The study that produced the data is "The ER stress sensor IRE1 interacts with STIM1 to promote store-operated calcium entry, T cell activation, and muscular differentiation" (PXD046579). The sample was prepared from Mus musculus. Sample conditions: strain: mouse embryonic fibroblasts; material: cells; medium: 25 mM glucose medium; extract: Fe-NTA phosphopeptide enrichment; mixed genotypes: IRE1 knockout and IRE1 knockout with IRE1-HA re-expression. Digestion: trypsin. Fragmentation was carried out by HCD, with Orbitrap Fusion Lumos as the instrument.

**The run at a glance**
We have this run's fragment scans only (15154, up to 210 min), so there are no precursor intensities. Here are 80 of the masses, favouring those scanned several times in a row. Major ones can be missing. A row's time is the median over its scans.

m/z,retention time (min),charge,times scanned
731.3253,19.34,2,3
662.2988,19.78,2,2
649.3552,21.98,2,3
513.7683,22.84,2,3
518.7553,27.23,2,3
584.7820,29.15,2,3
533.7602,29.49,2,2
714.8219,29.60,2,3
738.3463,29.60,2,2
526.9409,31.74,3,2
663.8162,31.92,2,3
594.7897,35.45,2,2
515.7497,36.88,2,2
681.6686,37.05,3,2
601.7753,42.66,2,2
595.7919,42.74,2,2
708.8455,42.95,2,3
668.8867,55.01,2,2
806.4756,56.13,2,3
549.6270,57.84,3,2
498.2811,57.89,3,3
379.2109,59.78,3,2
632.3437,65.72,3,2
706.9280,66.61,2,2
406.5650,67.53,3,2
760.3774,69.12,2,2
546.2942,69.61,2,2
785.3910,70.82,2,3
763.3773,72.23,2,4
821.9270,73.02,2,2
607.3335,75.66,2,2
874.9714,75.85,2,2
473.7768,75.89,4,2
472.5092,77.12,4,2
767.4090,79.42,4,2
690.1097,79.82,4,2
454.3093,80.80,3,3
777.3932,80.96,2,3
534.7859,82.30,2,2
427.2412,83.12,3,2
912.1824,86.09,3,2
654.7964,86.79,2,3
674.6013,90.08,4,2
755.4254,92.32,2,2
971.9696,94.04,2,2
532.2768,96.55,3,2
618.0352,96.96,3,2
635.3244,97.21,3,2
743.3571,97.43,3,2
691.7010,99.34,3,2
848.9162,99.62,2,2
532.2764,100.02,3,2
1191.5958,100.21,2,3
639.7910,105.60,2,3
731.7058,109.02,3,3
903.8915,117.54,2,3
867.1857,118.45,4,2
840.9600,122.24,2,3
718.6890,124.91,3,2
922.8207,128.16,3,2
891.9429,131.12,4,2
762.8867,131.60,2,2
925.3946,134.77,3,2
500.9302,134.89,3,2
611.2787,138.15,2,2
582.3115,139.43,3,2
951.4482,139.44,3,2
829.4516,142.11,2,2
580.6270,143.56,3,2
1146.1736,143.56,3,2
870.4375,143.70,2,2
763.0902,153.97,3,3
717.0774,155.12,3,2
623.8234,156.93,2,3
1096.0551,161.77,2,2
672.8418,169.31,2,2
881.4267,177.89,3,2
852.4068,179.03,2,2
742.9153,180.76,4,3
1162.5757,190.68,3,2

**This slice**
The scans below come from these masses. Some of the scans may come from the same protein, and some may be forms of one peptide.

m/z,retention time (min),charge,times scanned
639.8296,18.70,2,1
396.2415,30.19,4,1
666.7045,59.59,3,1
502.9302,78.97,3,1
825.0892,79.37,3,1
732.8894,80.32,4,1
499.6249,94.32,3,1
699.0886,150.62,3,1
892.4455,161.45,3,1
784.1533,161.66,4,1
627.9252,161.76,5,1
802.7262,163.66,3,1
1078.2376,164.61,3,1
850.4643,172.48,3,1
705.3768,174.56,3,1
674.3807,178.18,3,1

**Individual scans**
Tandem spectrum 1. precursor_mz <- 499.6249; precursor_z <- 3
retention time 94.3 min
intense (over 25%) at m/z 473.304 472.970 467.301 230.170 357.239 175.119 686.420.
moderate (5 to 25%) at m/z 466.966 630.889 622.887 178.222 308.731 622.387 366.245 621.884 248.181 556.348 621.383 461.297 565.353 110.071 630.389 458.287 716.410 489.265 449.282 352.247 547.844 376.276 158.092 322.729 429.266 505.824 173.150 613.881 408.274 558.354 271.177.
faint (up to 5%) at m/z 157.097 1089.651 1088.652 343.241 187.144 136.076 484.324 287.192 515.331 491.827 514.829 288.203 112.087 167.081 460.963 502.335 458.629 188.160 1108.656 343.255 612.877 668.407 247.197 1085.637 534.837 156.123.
Ion assignments: 175.119 y1+; 288.203 y2+; 502.335 y4+; 686.420 y6+; 287.192 b1+; 322.729 b2++; 158.092 y1-NH3+; 271.177 y2-NH3+; 484.324 y4-H2O+; 668.407 y6-H2O+; 357.239 b3-H3PO4++; 449.282 b5-H3PO4++; 489.265 b5-H2O++; 505.824 b6-H3PO4++; 556.348 b7-H3PO4++; 466.966 prec-H3PO4+++; 112.087 imm(R-NH3); 230.170 cleaved tag
Assignment: [+229.1629]-GK[+229.1629]S[+79.9663]PSLTIR
Chance of being right: 98%
From: UPF0711 protein C18orf21 homolog (Q5XFZ0)

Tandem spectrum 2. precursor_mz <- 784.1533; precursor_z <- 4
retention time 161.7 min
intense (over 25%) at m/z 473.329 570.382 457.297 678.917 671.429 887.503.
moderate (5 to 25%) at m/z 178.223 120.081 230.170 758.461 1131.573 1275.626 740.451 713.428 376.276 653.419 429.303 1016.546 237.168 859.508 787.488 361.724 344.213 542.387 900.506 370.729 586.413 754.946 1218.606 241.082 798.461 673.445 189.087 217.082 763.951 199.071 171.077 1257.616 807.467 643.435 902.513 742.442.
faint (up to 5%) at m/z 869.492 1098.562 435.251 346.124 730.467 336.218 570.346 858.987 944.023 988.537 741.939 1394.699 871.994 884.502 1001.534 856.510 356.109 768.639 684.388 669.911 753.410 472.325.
Ion assignments: 376.276 y1+; 473.329 y2+; 237.168 y2++; 586.413 y3+; 673.445 y4+; 787.488 y5+; 902.513 y6+; 678.917 y8++; 344.213 b2+; 457.297 b3+; 570.382 b4+; 671.429 b5+; 758.461 b6+; 887.503 b7+; 1016.546 b8+; 1131.573 b9+; 1218.606 b10+; 1275.626 b11+; 884.502 y6-H2O+; 669.911 y8-H2O++; 713.428 y9-H3PO4++; 753.410 y9-H2O++; 763.951 y10-H3PO4++; 807.467 y11-H3PO4++; 653.419 b5-H2O+; 740.451 b6-H2O+; 869.492 b7-H2O+; 1257.616 b11-H2O+; 429.303 a3+; 542.387 a4+; 643.435 a5+; 730.467 a6+; 859.508 a7+; 171.077 int TS-H2O; 189.087 int TS; 199.071 int SE-H2O; 217.082 int SE; 346.124 int SEE; 570.346 int PK[+229.1629]D; 684.388 int PK[+229.1629]DN; 120.081 imm(F); 230.170 cleaved tag
Assignment: [+229.1629]-GGLLTSEEDSGFSTS[+79.9663]PK[+229.1629]DNSLPK[+229.1629]
Chance of being right: 98%
From: Zinc finger protein 148 (Znf148, Q61624)

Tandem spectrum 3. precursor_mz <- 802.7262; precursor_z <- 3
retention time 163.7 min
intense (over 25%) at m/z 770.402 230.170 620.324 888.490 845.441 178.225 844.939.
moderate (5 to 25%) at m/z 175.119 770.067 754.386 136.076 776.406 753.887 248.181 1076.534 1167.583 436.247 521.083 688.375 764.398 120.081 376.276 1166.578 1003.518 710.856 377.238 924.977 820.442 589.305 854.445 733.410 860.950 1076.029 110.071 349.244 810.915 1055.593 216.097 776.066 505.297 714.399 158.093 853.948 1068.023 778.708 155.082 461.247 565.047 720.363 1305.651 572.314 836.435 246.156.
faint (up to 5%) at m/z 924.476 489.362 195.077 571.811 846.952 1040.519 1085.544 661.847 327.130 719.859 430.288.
Ion assignments: 175.119 y1+; 246.156 y2+; 461.247 y4+; 589.305 y5+; 688.375 y6+; 888.490 y8+; 1003.518 y9+; 1166.578 y10+; 661.847 y11++; 753.887 y13++; 377.238 b1+; 505.297 b2+; 620.324 b3+; 733.410 b4+; 158.093 y1-NH3+; 1305.651 y11-NH3+; 844.939 y15-H3PO4++; 571.811 b8-H3PO4++; 710.856 b10-H3PO4++; 810.915 b12-H3PO4++; 924.476 b14-H3PO4++; 349.244 a1+; 770.067 prec-H3PO4+++; 216.097 int QS; 120.081 imm(F); 136.076 imm(Y); 230.170 cleaved tag; 572.314 b8-H3PO4++ iso1; 754.386 y13++ iso1; 845.441 y15-H3PO4++ iso1; 924.977 b14-H3PO4++ iso1; 1167.583 y10+ iso1
Assignment: [+229.1629]-FQDLS[+79.9663]PSRYDSLVQSQAR
Chance of being right: 90%
Lower-ranked matches: [+229.1629]-FQDLSPS[+79.9663]RYDSLVQSQAR, 10%
Same sequence; the site is what is uncertain.
From: CDK5 regulatory subunit-associated protein 2 (Cdk5rap2, Q8K389)

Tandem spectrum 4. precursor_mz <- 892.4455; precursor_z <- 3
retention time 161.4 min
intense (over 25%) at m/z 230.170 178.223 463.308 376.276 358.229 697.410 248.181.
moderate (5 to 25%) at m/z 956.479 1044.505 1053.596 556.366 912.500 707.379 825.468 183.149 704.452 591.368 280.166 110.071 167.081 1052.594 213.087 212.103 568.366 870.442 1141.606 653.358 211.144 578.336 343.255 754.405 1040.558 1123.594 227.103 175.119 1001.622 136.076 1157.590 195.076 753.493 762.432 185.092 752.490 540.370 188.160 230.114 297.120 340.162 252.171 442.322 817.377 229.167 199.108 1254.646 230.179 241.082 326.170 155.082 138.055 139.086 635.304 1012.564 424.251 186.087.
Ion assignments: 376.276 y1+; 463.308 y2+; 578.336 y3+; 707.379 y4+; 870.442 y5+; 1044.505 y7+; 1157.590 y8+; 1254.646 y9+; 358.229 b1+; 568.366 b3+; 697.410 b4+; 825.468 b5+; 912.500 b6+; 1040.558 b7+; 1141.606 b8+; 1123.594 b8-H2O+; 540.370 a3+; 1012.564 a7+; 136.076 imm(Y); 230.170 cleaved tag
Assignment: [+229.1629]-QPLEQSQTIS[+79.9663]PLSSYEDSK[+229.1629]
Chance of being right: 99%
From: Zinc finger protein 148 (Znf148, Q61624)

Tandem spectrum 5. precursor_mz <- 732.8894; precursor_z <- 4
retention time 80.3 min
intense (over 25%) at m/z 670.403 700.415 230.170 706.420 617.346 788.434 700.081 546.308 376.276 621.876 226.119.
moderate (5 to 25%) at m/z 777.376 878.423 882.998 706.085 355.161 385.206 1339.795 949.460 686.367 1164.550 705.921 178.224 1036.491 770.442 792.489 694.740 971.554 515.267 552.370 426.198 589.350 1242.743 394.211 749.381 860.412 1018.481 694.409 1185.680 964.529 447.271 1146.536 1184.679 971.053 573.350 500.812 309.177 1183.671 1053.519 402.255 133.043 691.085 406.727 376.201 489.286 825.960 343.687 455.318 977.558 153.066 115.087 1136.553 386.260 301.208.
Ion assignments: 376.276 y1+; 788.434 y5+; 573.350 y6++; 1242.743 y7+; 621.876 y7++; 1339.795 y8+; 670.403 y8++; 447.271 y8+++; 705.921 y9++; 770.442 y10++; 882.998 y12++; 301.208 b1+; 402.255 b2+; 489.286 b3+; 546.308 b4+; 617.346 b5+; 777.376 b6+; 878.423 b7+; 949.460 b8+; 1036.491 b9+; 1164.550 b10+; 825.960 y11-NH3++; 860.412 b7-H2O+; 1018.481 b9-H2O+; 1146.536 b10-H2O+; 589.350 a5+; 749.381 a6+; 1136.553 a10+; 226.119 int QP; 355.161 int PQE; 426.198 int PQEA; 455.318 int PK[+229.1629]; 552.370 int PPK[+229.1629]; 133.043 imm(C(cam)); 230.170 cleaved tag
Assignment: [+229.1629]-ATSGAC[+57.0215]TASQPQEAPPK[+229.1629]PAEDK[+229.1629]
Chance of being right: 99%
From: Putative lipid scramblase CLPTM1 (Clptm1, Q8VBZ3)

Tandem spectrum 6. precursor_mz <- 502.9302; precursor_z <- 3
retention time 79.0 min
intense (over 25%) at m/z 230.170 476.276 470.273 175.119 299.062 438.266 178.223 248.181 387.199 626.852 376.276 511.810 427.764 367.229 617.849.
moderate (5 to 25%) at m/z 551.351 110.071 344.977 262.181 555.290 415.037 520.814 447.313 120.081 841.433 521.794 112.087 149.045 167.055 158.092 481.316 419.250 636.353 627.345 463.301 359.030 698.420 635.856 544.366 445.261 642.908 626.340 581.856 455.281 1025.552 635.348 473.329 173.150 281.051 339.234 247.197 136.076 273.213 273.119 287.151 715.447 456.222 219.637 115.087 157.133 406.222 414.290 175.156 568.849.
Ion assignments: 175.119 y1+; 387.199 y3+; 367.229 b1+; 438.266 b2+; 219.637 b2++; 551.351 b3+; 698.420 b4+; 427.764 b5++; 158.092 y1-NH3+; 273.119 y2-NH3+; 456.222 y4-H3PO4+; 555.290 y5-H3PO4+; 521.794 y9-H3PO4++; 419.250 b5-NH3++; 511.810 b7-H3PO4++; 617.849 b9-H3PO4++; 339.234 a1+; 470.273 prec-H3PO4+++; 110.071 imm(H); 112.087 imm(R-NH3); 120.081 imm(F); 230.170 cleaved tag
Assignment: [+229.1629]-HAIFRVS[+79.9663]PDR
Chance of being right: 99%
From: Filamin A-interacting protein 1-like (Filip1l, Q6P6L0)

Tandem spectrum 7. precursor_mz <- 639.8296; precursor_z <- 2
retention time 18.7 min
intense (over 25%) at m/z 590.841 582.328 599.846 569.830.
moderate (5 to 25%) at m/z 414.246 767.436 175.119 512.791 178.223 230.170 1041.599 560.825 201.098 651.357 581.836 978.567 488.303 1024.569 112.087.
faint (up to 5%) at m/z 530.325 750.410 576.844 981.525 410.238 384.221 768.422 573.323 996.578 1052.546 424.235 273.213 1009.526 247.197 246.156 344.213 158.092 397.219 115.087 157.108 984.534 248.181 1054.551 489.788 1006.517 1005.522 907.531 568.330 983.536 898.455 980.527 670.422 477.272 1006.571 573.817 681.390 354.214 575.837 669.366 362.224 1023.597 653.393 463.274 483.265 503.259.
Ion assignments: 175.119 y1+; 246.156 y2+; 414.246 y4+; 530.325 b3+; 157.108 y1-H2O+; 158.092 y1-NH3+; 397.219 y4-NH3+; 483.265 y5-H3PO4+; 651.357 y7-H3PO4+; 681.390 b5-NH3+; 767.436 b6-H3PO4+; 384.221 b6-H3PO4++; 1006.571 b9-H3PO4+; 590.841 prec-H3PO4++; 112.087 imm(R-NH3); 230.170 cleaved tag
Assignment: [+229.1629]-GSRPAS[+79.9663]PAAR
Chance of being right: 99%
From: KAT8 regulatory NSL complex subunit 3 (Kansl3, A2RSY1)

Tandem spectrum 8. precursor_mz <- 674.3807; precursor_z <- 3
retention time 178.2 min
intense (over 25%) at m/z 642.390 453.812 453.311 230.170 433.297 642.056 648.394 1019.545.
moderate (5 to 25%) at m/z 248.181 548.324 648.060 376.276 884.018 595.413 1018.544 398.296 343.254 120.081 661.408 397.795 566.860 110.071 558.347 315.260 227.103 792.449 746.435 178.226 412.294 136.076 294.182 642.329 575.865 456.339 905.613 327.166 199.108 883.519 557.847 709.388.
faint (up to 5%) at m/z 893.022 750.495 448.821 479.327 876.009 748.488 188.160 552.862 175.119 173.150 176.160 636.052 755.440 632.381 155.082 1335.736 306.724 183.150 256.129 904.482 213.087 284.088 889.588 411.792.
Ion assignments: 376.276 y1+; 433.297 y2+; 548.324 y3+; 661.408 y4+; 792.449 y5+; 1018.544 y7+; 343.254 b1+; 456.339 b2+; 306.724 b3++; 411.792 b5++; 595.413 b3-NH3+; 905.613 b6-H3PO4+; 453.311 b6-H3PO4++; 315.260 a1+; 230.170 cleaved tag; 453.812 b6-H3PO4++ iso1
Assignment: [+229.1629]-ILRPLT[+79.9663]PEMIDGK[+229.1629]
Chance of being right: 99%
From: CDK5 regulatory subunit-associated protein 2 (Cdk5rap2, Q8K389)

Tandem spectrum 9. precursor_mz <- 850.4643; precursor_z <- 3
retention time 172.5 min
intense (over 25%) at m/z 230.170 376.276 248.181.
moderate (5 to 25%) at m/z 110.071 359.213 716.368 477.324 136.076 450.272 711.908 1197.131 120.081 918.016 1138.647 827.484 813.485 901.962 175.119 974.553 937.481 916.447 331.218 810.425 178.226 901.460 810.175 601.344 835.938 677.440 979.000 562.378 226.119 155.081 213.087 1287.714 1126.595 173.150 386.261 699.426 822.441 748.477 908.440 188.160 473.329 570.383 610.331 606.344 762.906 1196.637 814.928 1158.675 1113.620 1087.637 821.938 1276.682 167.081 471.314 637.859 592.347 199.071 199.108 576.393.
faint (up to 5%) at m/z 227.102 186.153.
Ion assignments: 376.276 y1+; 477.324 y2+; 576.393 y3+; 677.440 y4+; 748.477 y5+; 1113.620 y8+; 1276.682 y9+; 359.213 b1+; 601.344 b3+; 716.368 b4+; 916.447 b6+; 835.938 b10++; 901.460 b11++; 331.218 a1+; 120.081 imm(F); 136.076 imm(Y); 230.170 cleaved tag; 901.962 b11++ iso1
Assignment: [+229.1629]-EIEDAEK[+229.1629]YSFMATVTK[+229.1629]
Chance of being right: 99%
From: S-adenosylhomocysteine hydrolase-like protein 1 (Ahcyl1, Q80SW1)

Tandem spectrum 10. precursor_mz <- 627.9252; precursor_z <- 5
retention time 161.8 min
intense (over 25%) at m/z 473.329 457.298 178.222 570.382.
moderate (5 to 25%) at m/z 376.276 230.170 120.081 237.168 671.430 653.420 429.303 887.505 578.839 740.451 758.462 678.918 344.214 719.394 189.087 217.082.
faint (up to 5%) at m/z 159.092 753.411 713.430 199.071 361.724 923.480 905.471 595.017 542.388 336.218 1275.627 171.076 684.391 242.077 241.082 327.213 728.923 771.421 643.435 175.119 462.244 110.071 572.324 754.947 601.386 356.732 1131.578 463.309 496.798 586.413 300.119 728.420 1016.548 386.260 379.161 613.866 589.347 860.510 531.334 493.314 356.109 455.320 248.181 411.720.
Ion assignments: 376.276 y1+; 473.329 y2+; 237.168 y2++; 586.413 y3+; 678.918 y8++; 344.214 b2+; 457.298 b3+; 570.382 b4+; 671.430 b5+; 758.462 b6+; 887.505 b7+; 1016.548 b8+; 1131.578 b9+; 1275.627 b11+; 455.320 y2-H2O+; 713.430 y9-H3PO4++; 753.411 y9-H2O++; 653.420 b5-H2O+; 740.451 b6-H2O+; 429.303 a3+; 542.388 a4+; 643.435 a5+; 171.076 int TS-H2O; 189.087 int TS; 199.071 int SE-H2O; 217.082 int SE; 379.161 int SGFS; 684.391 int PK[+229.1629]DN; 771.421 int PK[+229.1629]DNS; 120.081 imm(F); 230.170 cleaved tag
Assignment: [+229.1629]-GGLLTSEEDSGFSTS[+79.9663]PK[+229.1629]DNSLPK[+229.1629] picked at isotope +2
Chance of being right: 80%
Lower-ranked matches: [+229.1629]-GGLLTSEEDSGFSTSPK[+229.1629]DNS[+79.9663]LPK[+229.1629] picked at isotope +2, 15%
Same sequence; the site is what is uncertain.
From: Zinc finger protein 148 (Znf148, Q61624)

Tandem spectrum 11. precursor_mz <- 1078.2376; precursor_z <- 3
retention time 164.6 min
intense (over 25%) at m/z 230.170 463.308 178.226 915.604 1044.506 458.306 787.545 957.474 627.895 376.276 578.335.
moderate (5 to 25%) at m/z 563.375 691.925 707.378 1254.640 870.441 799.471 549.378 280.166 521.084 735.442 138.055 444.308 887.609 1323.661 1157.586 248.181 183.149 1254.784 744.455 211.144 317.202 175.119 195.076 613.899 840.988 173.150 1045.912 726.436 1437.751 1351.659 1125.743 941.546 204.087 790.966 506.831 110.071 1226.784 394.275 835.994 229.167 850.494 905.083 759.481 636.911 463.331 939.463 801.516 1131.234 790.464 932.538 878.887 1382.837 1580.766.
Ion assignments: 376.276 y1+; 463.308 y2+; 578.335 y3+; 707.378 y4+; 870.441 y5+; 957.474 y6+; 1044.506 y7+; 1157.586 y8+; 1254.640 y9+; 317.202 b1+; 787.545 b3+; 394.275 b3++; 915.604 b4+; 458.306 b4++; 506.831 b5++; 1125.743 b6+; 563.375 b6++; 1254.784 b7+; 627.895 b7++; 1382.837 b8+; 691.925 b8++; 735.442 b9++; 799.471 b10++; 939.463 y6-H2O+; 1323.661 y10-H3PO4+; 726.436 b9-H2O++; 790.464 b10-H2O++; 840.988 b11-H2O++; 887.609 a4+; 1226.784 a7+; 183.149 int PL-CO; 211.144 int PL; 230.170 cleaved tag; 790.966 b10-H2O++ iso1
Assignment: [+229.1629]-SLK[+229.1629]QPLEQSQTIS[+79.9663]PLSSYEDSK[+229.1629]
Chance of being right: 45%
Lower-ranked matches: [+229.1629]-SLK[+229.1629]QPLEQS[+79.9663]QTISPLSSYEDSK[+229.1629], 35%; [+229.1629]-SLK[+229.1629]QPLEQSQT[+79.9663]ISPLSSYEDSK[+229.1629], 20%
Same sequence; the site is what is uncertain.
From: Zinc finger protein 148 (Znf148, Q61624)

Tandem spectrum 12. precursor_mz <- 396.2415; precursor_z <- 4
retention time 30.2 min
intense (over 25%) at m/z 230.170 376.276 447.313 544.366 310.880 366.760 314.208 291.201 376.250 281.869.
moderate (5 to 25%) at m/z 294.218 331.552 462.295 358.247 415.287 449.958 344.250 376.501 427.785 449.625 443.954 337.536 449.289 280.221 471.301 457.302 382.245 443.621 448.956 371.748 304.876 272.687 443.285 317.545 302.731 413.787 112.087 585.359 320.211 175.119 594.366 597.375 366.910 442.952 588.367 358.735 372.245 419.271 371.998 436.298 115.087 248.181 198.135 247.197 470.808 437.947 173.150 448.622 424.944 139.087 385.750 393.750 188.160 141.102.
Ion assignments: 376.276 y1+; 447.313 y2+; 544.366 y3+; 272.687 y3++; 294.218 b1++; 358.247 b2++; 436.298 b3++; 291.201 b3+++; 427.785 b3-NH3++; 470.808 b4-H3PO4++; 371.748 prec-H3PO4++++; 112.087 imm(R-NH3); 230.170 cleaved tag; 371.998 prec-H3PO4++++ iso1
Assignment: [+229.1629]-K[+229.1629]QRS[+79.9663]PAK[+229.1629]
Chance of being right: 99%
From: Zinc finger protein 148 (Znf148, Q61624)

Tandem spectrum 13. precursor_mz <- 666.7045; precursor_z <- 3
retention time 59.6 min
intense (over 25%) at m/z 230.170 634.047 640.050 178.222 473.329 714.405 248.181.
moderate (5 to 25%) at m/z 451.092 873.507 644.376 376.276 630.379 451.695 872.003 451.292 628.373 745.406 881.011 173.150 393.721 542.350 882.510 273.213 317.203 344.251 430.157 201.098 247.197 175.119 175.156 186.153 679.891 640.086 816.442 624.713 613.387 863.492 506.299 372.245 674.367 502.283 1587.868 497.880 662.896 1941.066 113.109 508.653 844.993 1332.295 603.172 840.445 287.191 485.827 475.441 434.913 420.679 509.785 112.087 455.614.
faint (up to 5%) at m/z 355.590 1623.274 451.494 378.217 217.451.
Ion assignments: 376.276 y1+; 473.329 y2+; 317.203 b1+; 502.283 b3+; 674.367 b5+; 745.406 b6+; 816.442 b7+; 644.376 b9++; 679.891 b10++; 542.350 y3-H3PO4+; 613.387 y4-H3PO4+; 485.827 y5-H3PO4++; 714.405 b11-H3PO4++; 634.047 prec-H3PO4+++; 230.170 cleaved tag
Assignment: [+229.1629]-SNAATAANK[+229.1629]AS[+79.9663]PK[+229.1629]
Chance of being right: 99%
From: UPF0711 protein C18orf21 homolog (Q5XFZ0)

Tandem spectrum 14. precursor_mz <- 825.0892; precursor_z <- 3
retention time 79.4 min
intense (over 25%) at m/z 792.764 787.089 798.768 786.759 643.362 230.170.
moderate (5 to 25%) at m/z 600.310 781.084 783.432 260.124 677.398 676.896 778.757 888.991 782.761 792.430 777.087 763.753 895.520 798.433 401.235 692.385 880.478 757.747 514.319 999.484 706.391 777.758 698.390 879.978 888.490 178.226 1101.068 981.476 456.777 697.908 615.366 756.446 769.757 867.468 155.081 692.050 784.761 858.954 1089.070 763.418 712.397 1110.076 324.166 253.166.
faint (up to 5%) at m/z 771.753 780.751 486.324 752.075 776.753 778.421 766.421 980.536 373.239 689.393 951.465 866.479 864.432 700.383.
Ion assignments: 260.124 y3+; 600.310 y6+; 401.235 b2+; 514.319 b3+; 643.362 b4+; 756.446 b5+; 456.777 b6++; 697.908 b11++; 981.476 y11-H3PO4+; 895.520 b6-NH3+; 689.393 b11-NH3++; 888.490 b16-H3PO4++; 980.536 b18-H3PO4++; 373.239 a2+; 486.324 a3+; 615.366 a4+; 792.430 prec-H3PO4+++; 230.170 cleaved tag; 888.991 b16-H3PO4++ iso1
Assignment: [+229.1629]-GNLELRPGATRPGASS[+79.9663]PSRPGS
Chance of being right: 75%
Lower-ranked matches: [+229.1629]-GNLELRPGATRPGAS[+79.9663]SPSRPGS, 10%
Same sequence; the site is what is uncertain.
From: CDK5 regulatory subunit-associated protein 2 (Cdk5rap2, Q8K389)

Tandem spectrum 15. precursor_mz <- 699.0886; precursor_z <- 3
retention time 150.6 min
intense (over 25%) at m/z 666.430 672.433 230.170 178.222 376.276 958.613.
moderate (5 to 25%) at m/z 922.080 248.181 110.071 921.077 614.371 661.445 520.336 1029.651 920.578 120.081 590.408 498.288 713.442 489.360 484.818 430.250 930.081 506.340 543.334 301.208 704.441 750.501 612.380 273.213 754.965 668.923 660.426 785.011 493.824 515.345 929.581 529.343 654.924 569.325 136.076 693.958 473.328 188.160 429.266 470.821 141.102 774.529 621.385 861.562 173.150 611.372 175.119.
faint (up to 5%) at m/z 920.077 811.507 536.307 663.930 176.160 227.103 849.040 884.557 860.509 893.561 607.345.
Ion assignments: 376.276 y1+; 489.360 y2+; 590.408 y3+; 661.445 y4+; 774.529 y5+; 861.562 y6+; 958.613 y7+; 1029.651 y8+; 693.958 y9++; 750.501 y10++; 301.208 b1+; 429.266 b2+; 569.325 b6++; 785.011 y11-H3PO4++; 849.040 y12-H3PO4++; 498.288 b3-H3PO4+; 611.372 b4-H3PO4+; 484.818 b5-H3PO4++; 520.336 b6-H3PO4++; 612.380 b8-H3PO4++; 668.923 b9-H3PO4++; 704.441 b10-H3PO4++; 754.965 b11-H3PO4++; 811.507 b12-H3PO4++; 273.213 a1+; 666.430 prec-H3PO4+++; 230.170 cleaved tag
Assignment: [+229.1629]-AQS[+79.9663]LK[+229.1629]APSIATIK[+229.1629]
Chance of being right: 99%
From: Rapamycin-insensitive companion of mTOR (Rictor, Q6QI06)

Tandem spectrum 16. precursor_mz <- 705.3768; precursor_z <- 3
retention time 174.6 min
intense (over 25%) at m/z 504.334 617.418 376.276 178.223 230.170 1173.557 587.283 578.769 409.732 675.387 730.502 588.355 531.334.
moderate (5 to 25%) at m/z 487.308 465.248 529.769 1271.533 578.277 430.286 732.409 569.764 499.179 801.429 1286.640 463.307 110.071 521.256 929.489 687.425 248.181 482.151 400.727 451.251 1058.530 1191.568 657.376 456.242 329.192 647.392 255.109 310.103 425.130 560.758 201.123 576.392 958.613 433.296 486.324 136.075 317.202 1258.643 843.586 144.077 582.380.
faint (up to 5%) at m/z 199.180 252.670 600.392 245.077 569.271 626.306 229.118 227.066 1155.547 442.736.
Ion assignments: 376.276 y1+; 504.334 y2+; 252.670 y2++; 617.418 y3+; 730.502 y4+; 843.586 y5+; 958.613 y6+; 317.202 b1+; 430.286 b2+; 531.334 b3+; 588.355 b4+; 675.387 b5+; 732.409 b6+; 1271.533 b10+; 486.324 y2-H2O+; 487.308 y2-NH3+; 600.392 y3-NH3+; 657.376 b5-H2O+; 801.429 b7-H3PO4+; 929.489 b8-H3PO4+; 1058.530 b9-H3PO4+; 1173.557 b10-H3PO4+; 1286.640 b11-H3PO4+; 647.392 a5+; 201.123 int DL-CO; 227.066 int ED-H2O; 229.118 int DL; 245.077 int ED; 230.170 cleaved tag
Assignment: [+229.1629]-SLTGSGS[+79.9663]QEDLLLQK[+229.1629]
Chance of being right: 99%
From: CDK5 regulatory subunit-associated protein 2 (Cdk5rap2, Q8K389)

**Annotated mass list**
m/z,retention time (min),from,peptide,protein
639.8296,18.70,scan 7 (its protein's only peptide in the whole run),[+229.1629]-GSRPAS[+79.9663]PAAR,Kansl3 (rests on one peptide)
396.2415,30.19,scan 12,[+229.1629]-K[+229.1629]QRS[+79.9663]PAK[+229.1629],Znf148
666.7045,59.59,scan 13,[+229.1629]-SNAATAANK[+229.1629]AS[+79.9663]PK[+229.1629],UPF0711 protein C18orf21 homolog (Q5XFZ0)
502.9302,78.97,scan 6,[+229.1629]-HAIFRVS[+79.9663]PDR,Filip1l
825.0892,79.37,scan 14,[+229.1629]-GNLELRPGATRPGASS[+79.9663]PSRPGS (site uncertain),Cdk5rap2
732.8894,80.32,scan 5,[+229.1629]-ATSGAC[+57.0215]TASQPQEAPPK[+229.1629]PAEDK[+229.1629],Clptm1
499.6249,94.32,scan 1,[+229.1629]-GK[+229.1629]S[+79.9663]PSLTIR,UPF0711 protein C18orf21 homolog (Q5XFZ0)
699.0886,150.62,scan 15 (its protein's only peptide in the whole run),[+229.1629]-AQS[+79.9663]LK[+229.1629]APSIATIK[+229.1629],Rictor (rests on one peptide)
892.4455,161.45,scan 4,[+229.1629]-QPLEQSQTIS[+79.9663]PLSSYEDSK[+229.1629],Znf148
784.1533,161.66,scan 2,[+229.1629]-GGLLTSEEDSGFSTS[+79.9663]PK[+229.1629]DNSLPK[+229.1629],Znf148
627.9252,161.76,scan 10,[+229.1629]-GGLLTSEEDSGFSTS[+79.9663]PK[+229.1629]DNSLPK[+229.1629] picked at isotope +2 (site uncertain),Znf148
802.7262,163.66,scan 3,[+229.1629]-FQDLS[+79.9663]PSRYDSLVQSQAR (site uncertain),Cdk5rap2
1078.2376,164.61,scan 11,[+229.1629]-SLK[+229.1629]QPLEQSQTIS[+79.9663]PLSSYEDSK[+229.1629] (site uncertain),Znf148
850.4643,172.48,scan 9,[+229.1629]-EIEDAEK[+229.1629]YSFMATVTK[+229.1629],Ahcyl1
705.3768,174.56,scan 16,[+229.1629]-SLTGSGS[+79.9663]QEDLLLQK[+229.1629],Cdk5rap2
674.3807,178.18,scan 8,[+229.1629]-ILRPLT[+79.9663]PEMIDGK[+229.1629],Cdk5rap2

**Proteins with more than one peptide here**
- Scans 1 and 13: 2 peptides of UPF0711 protein C18orf21 homolog (Q5XFZ0). These scans cover residues 126-138 and 159-167 of its 217 residues.
- Scans 2, 4, 10, 11 and 12: 4 peptides of Zinc finger protein 148 (Znf148, Q61624). These scans cover residues 147-153, 292-314 and 400-421 of its 794 residues.
- Scans 3, 8, 14 and 16: 4 peptides of CDK5 regulatory subunit-associated protein 2 (Cdk5rap2, Q8K389). These scans cover residues 479-493, 1190-1202, 1239-1256 and 1801-1822 of its 1822 residues.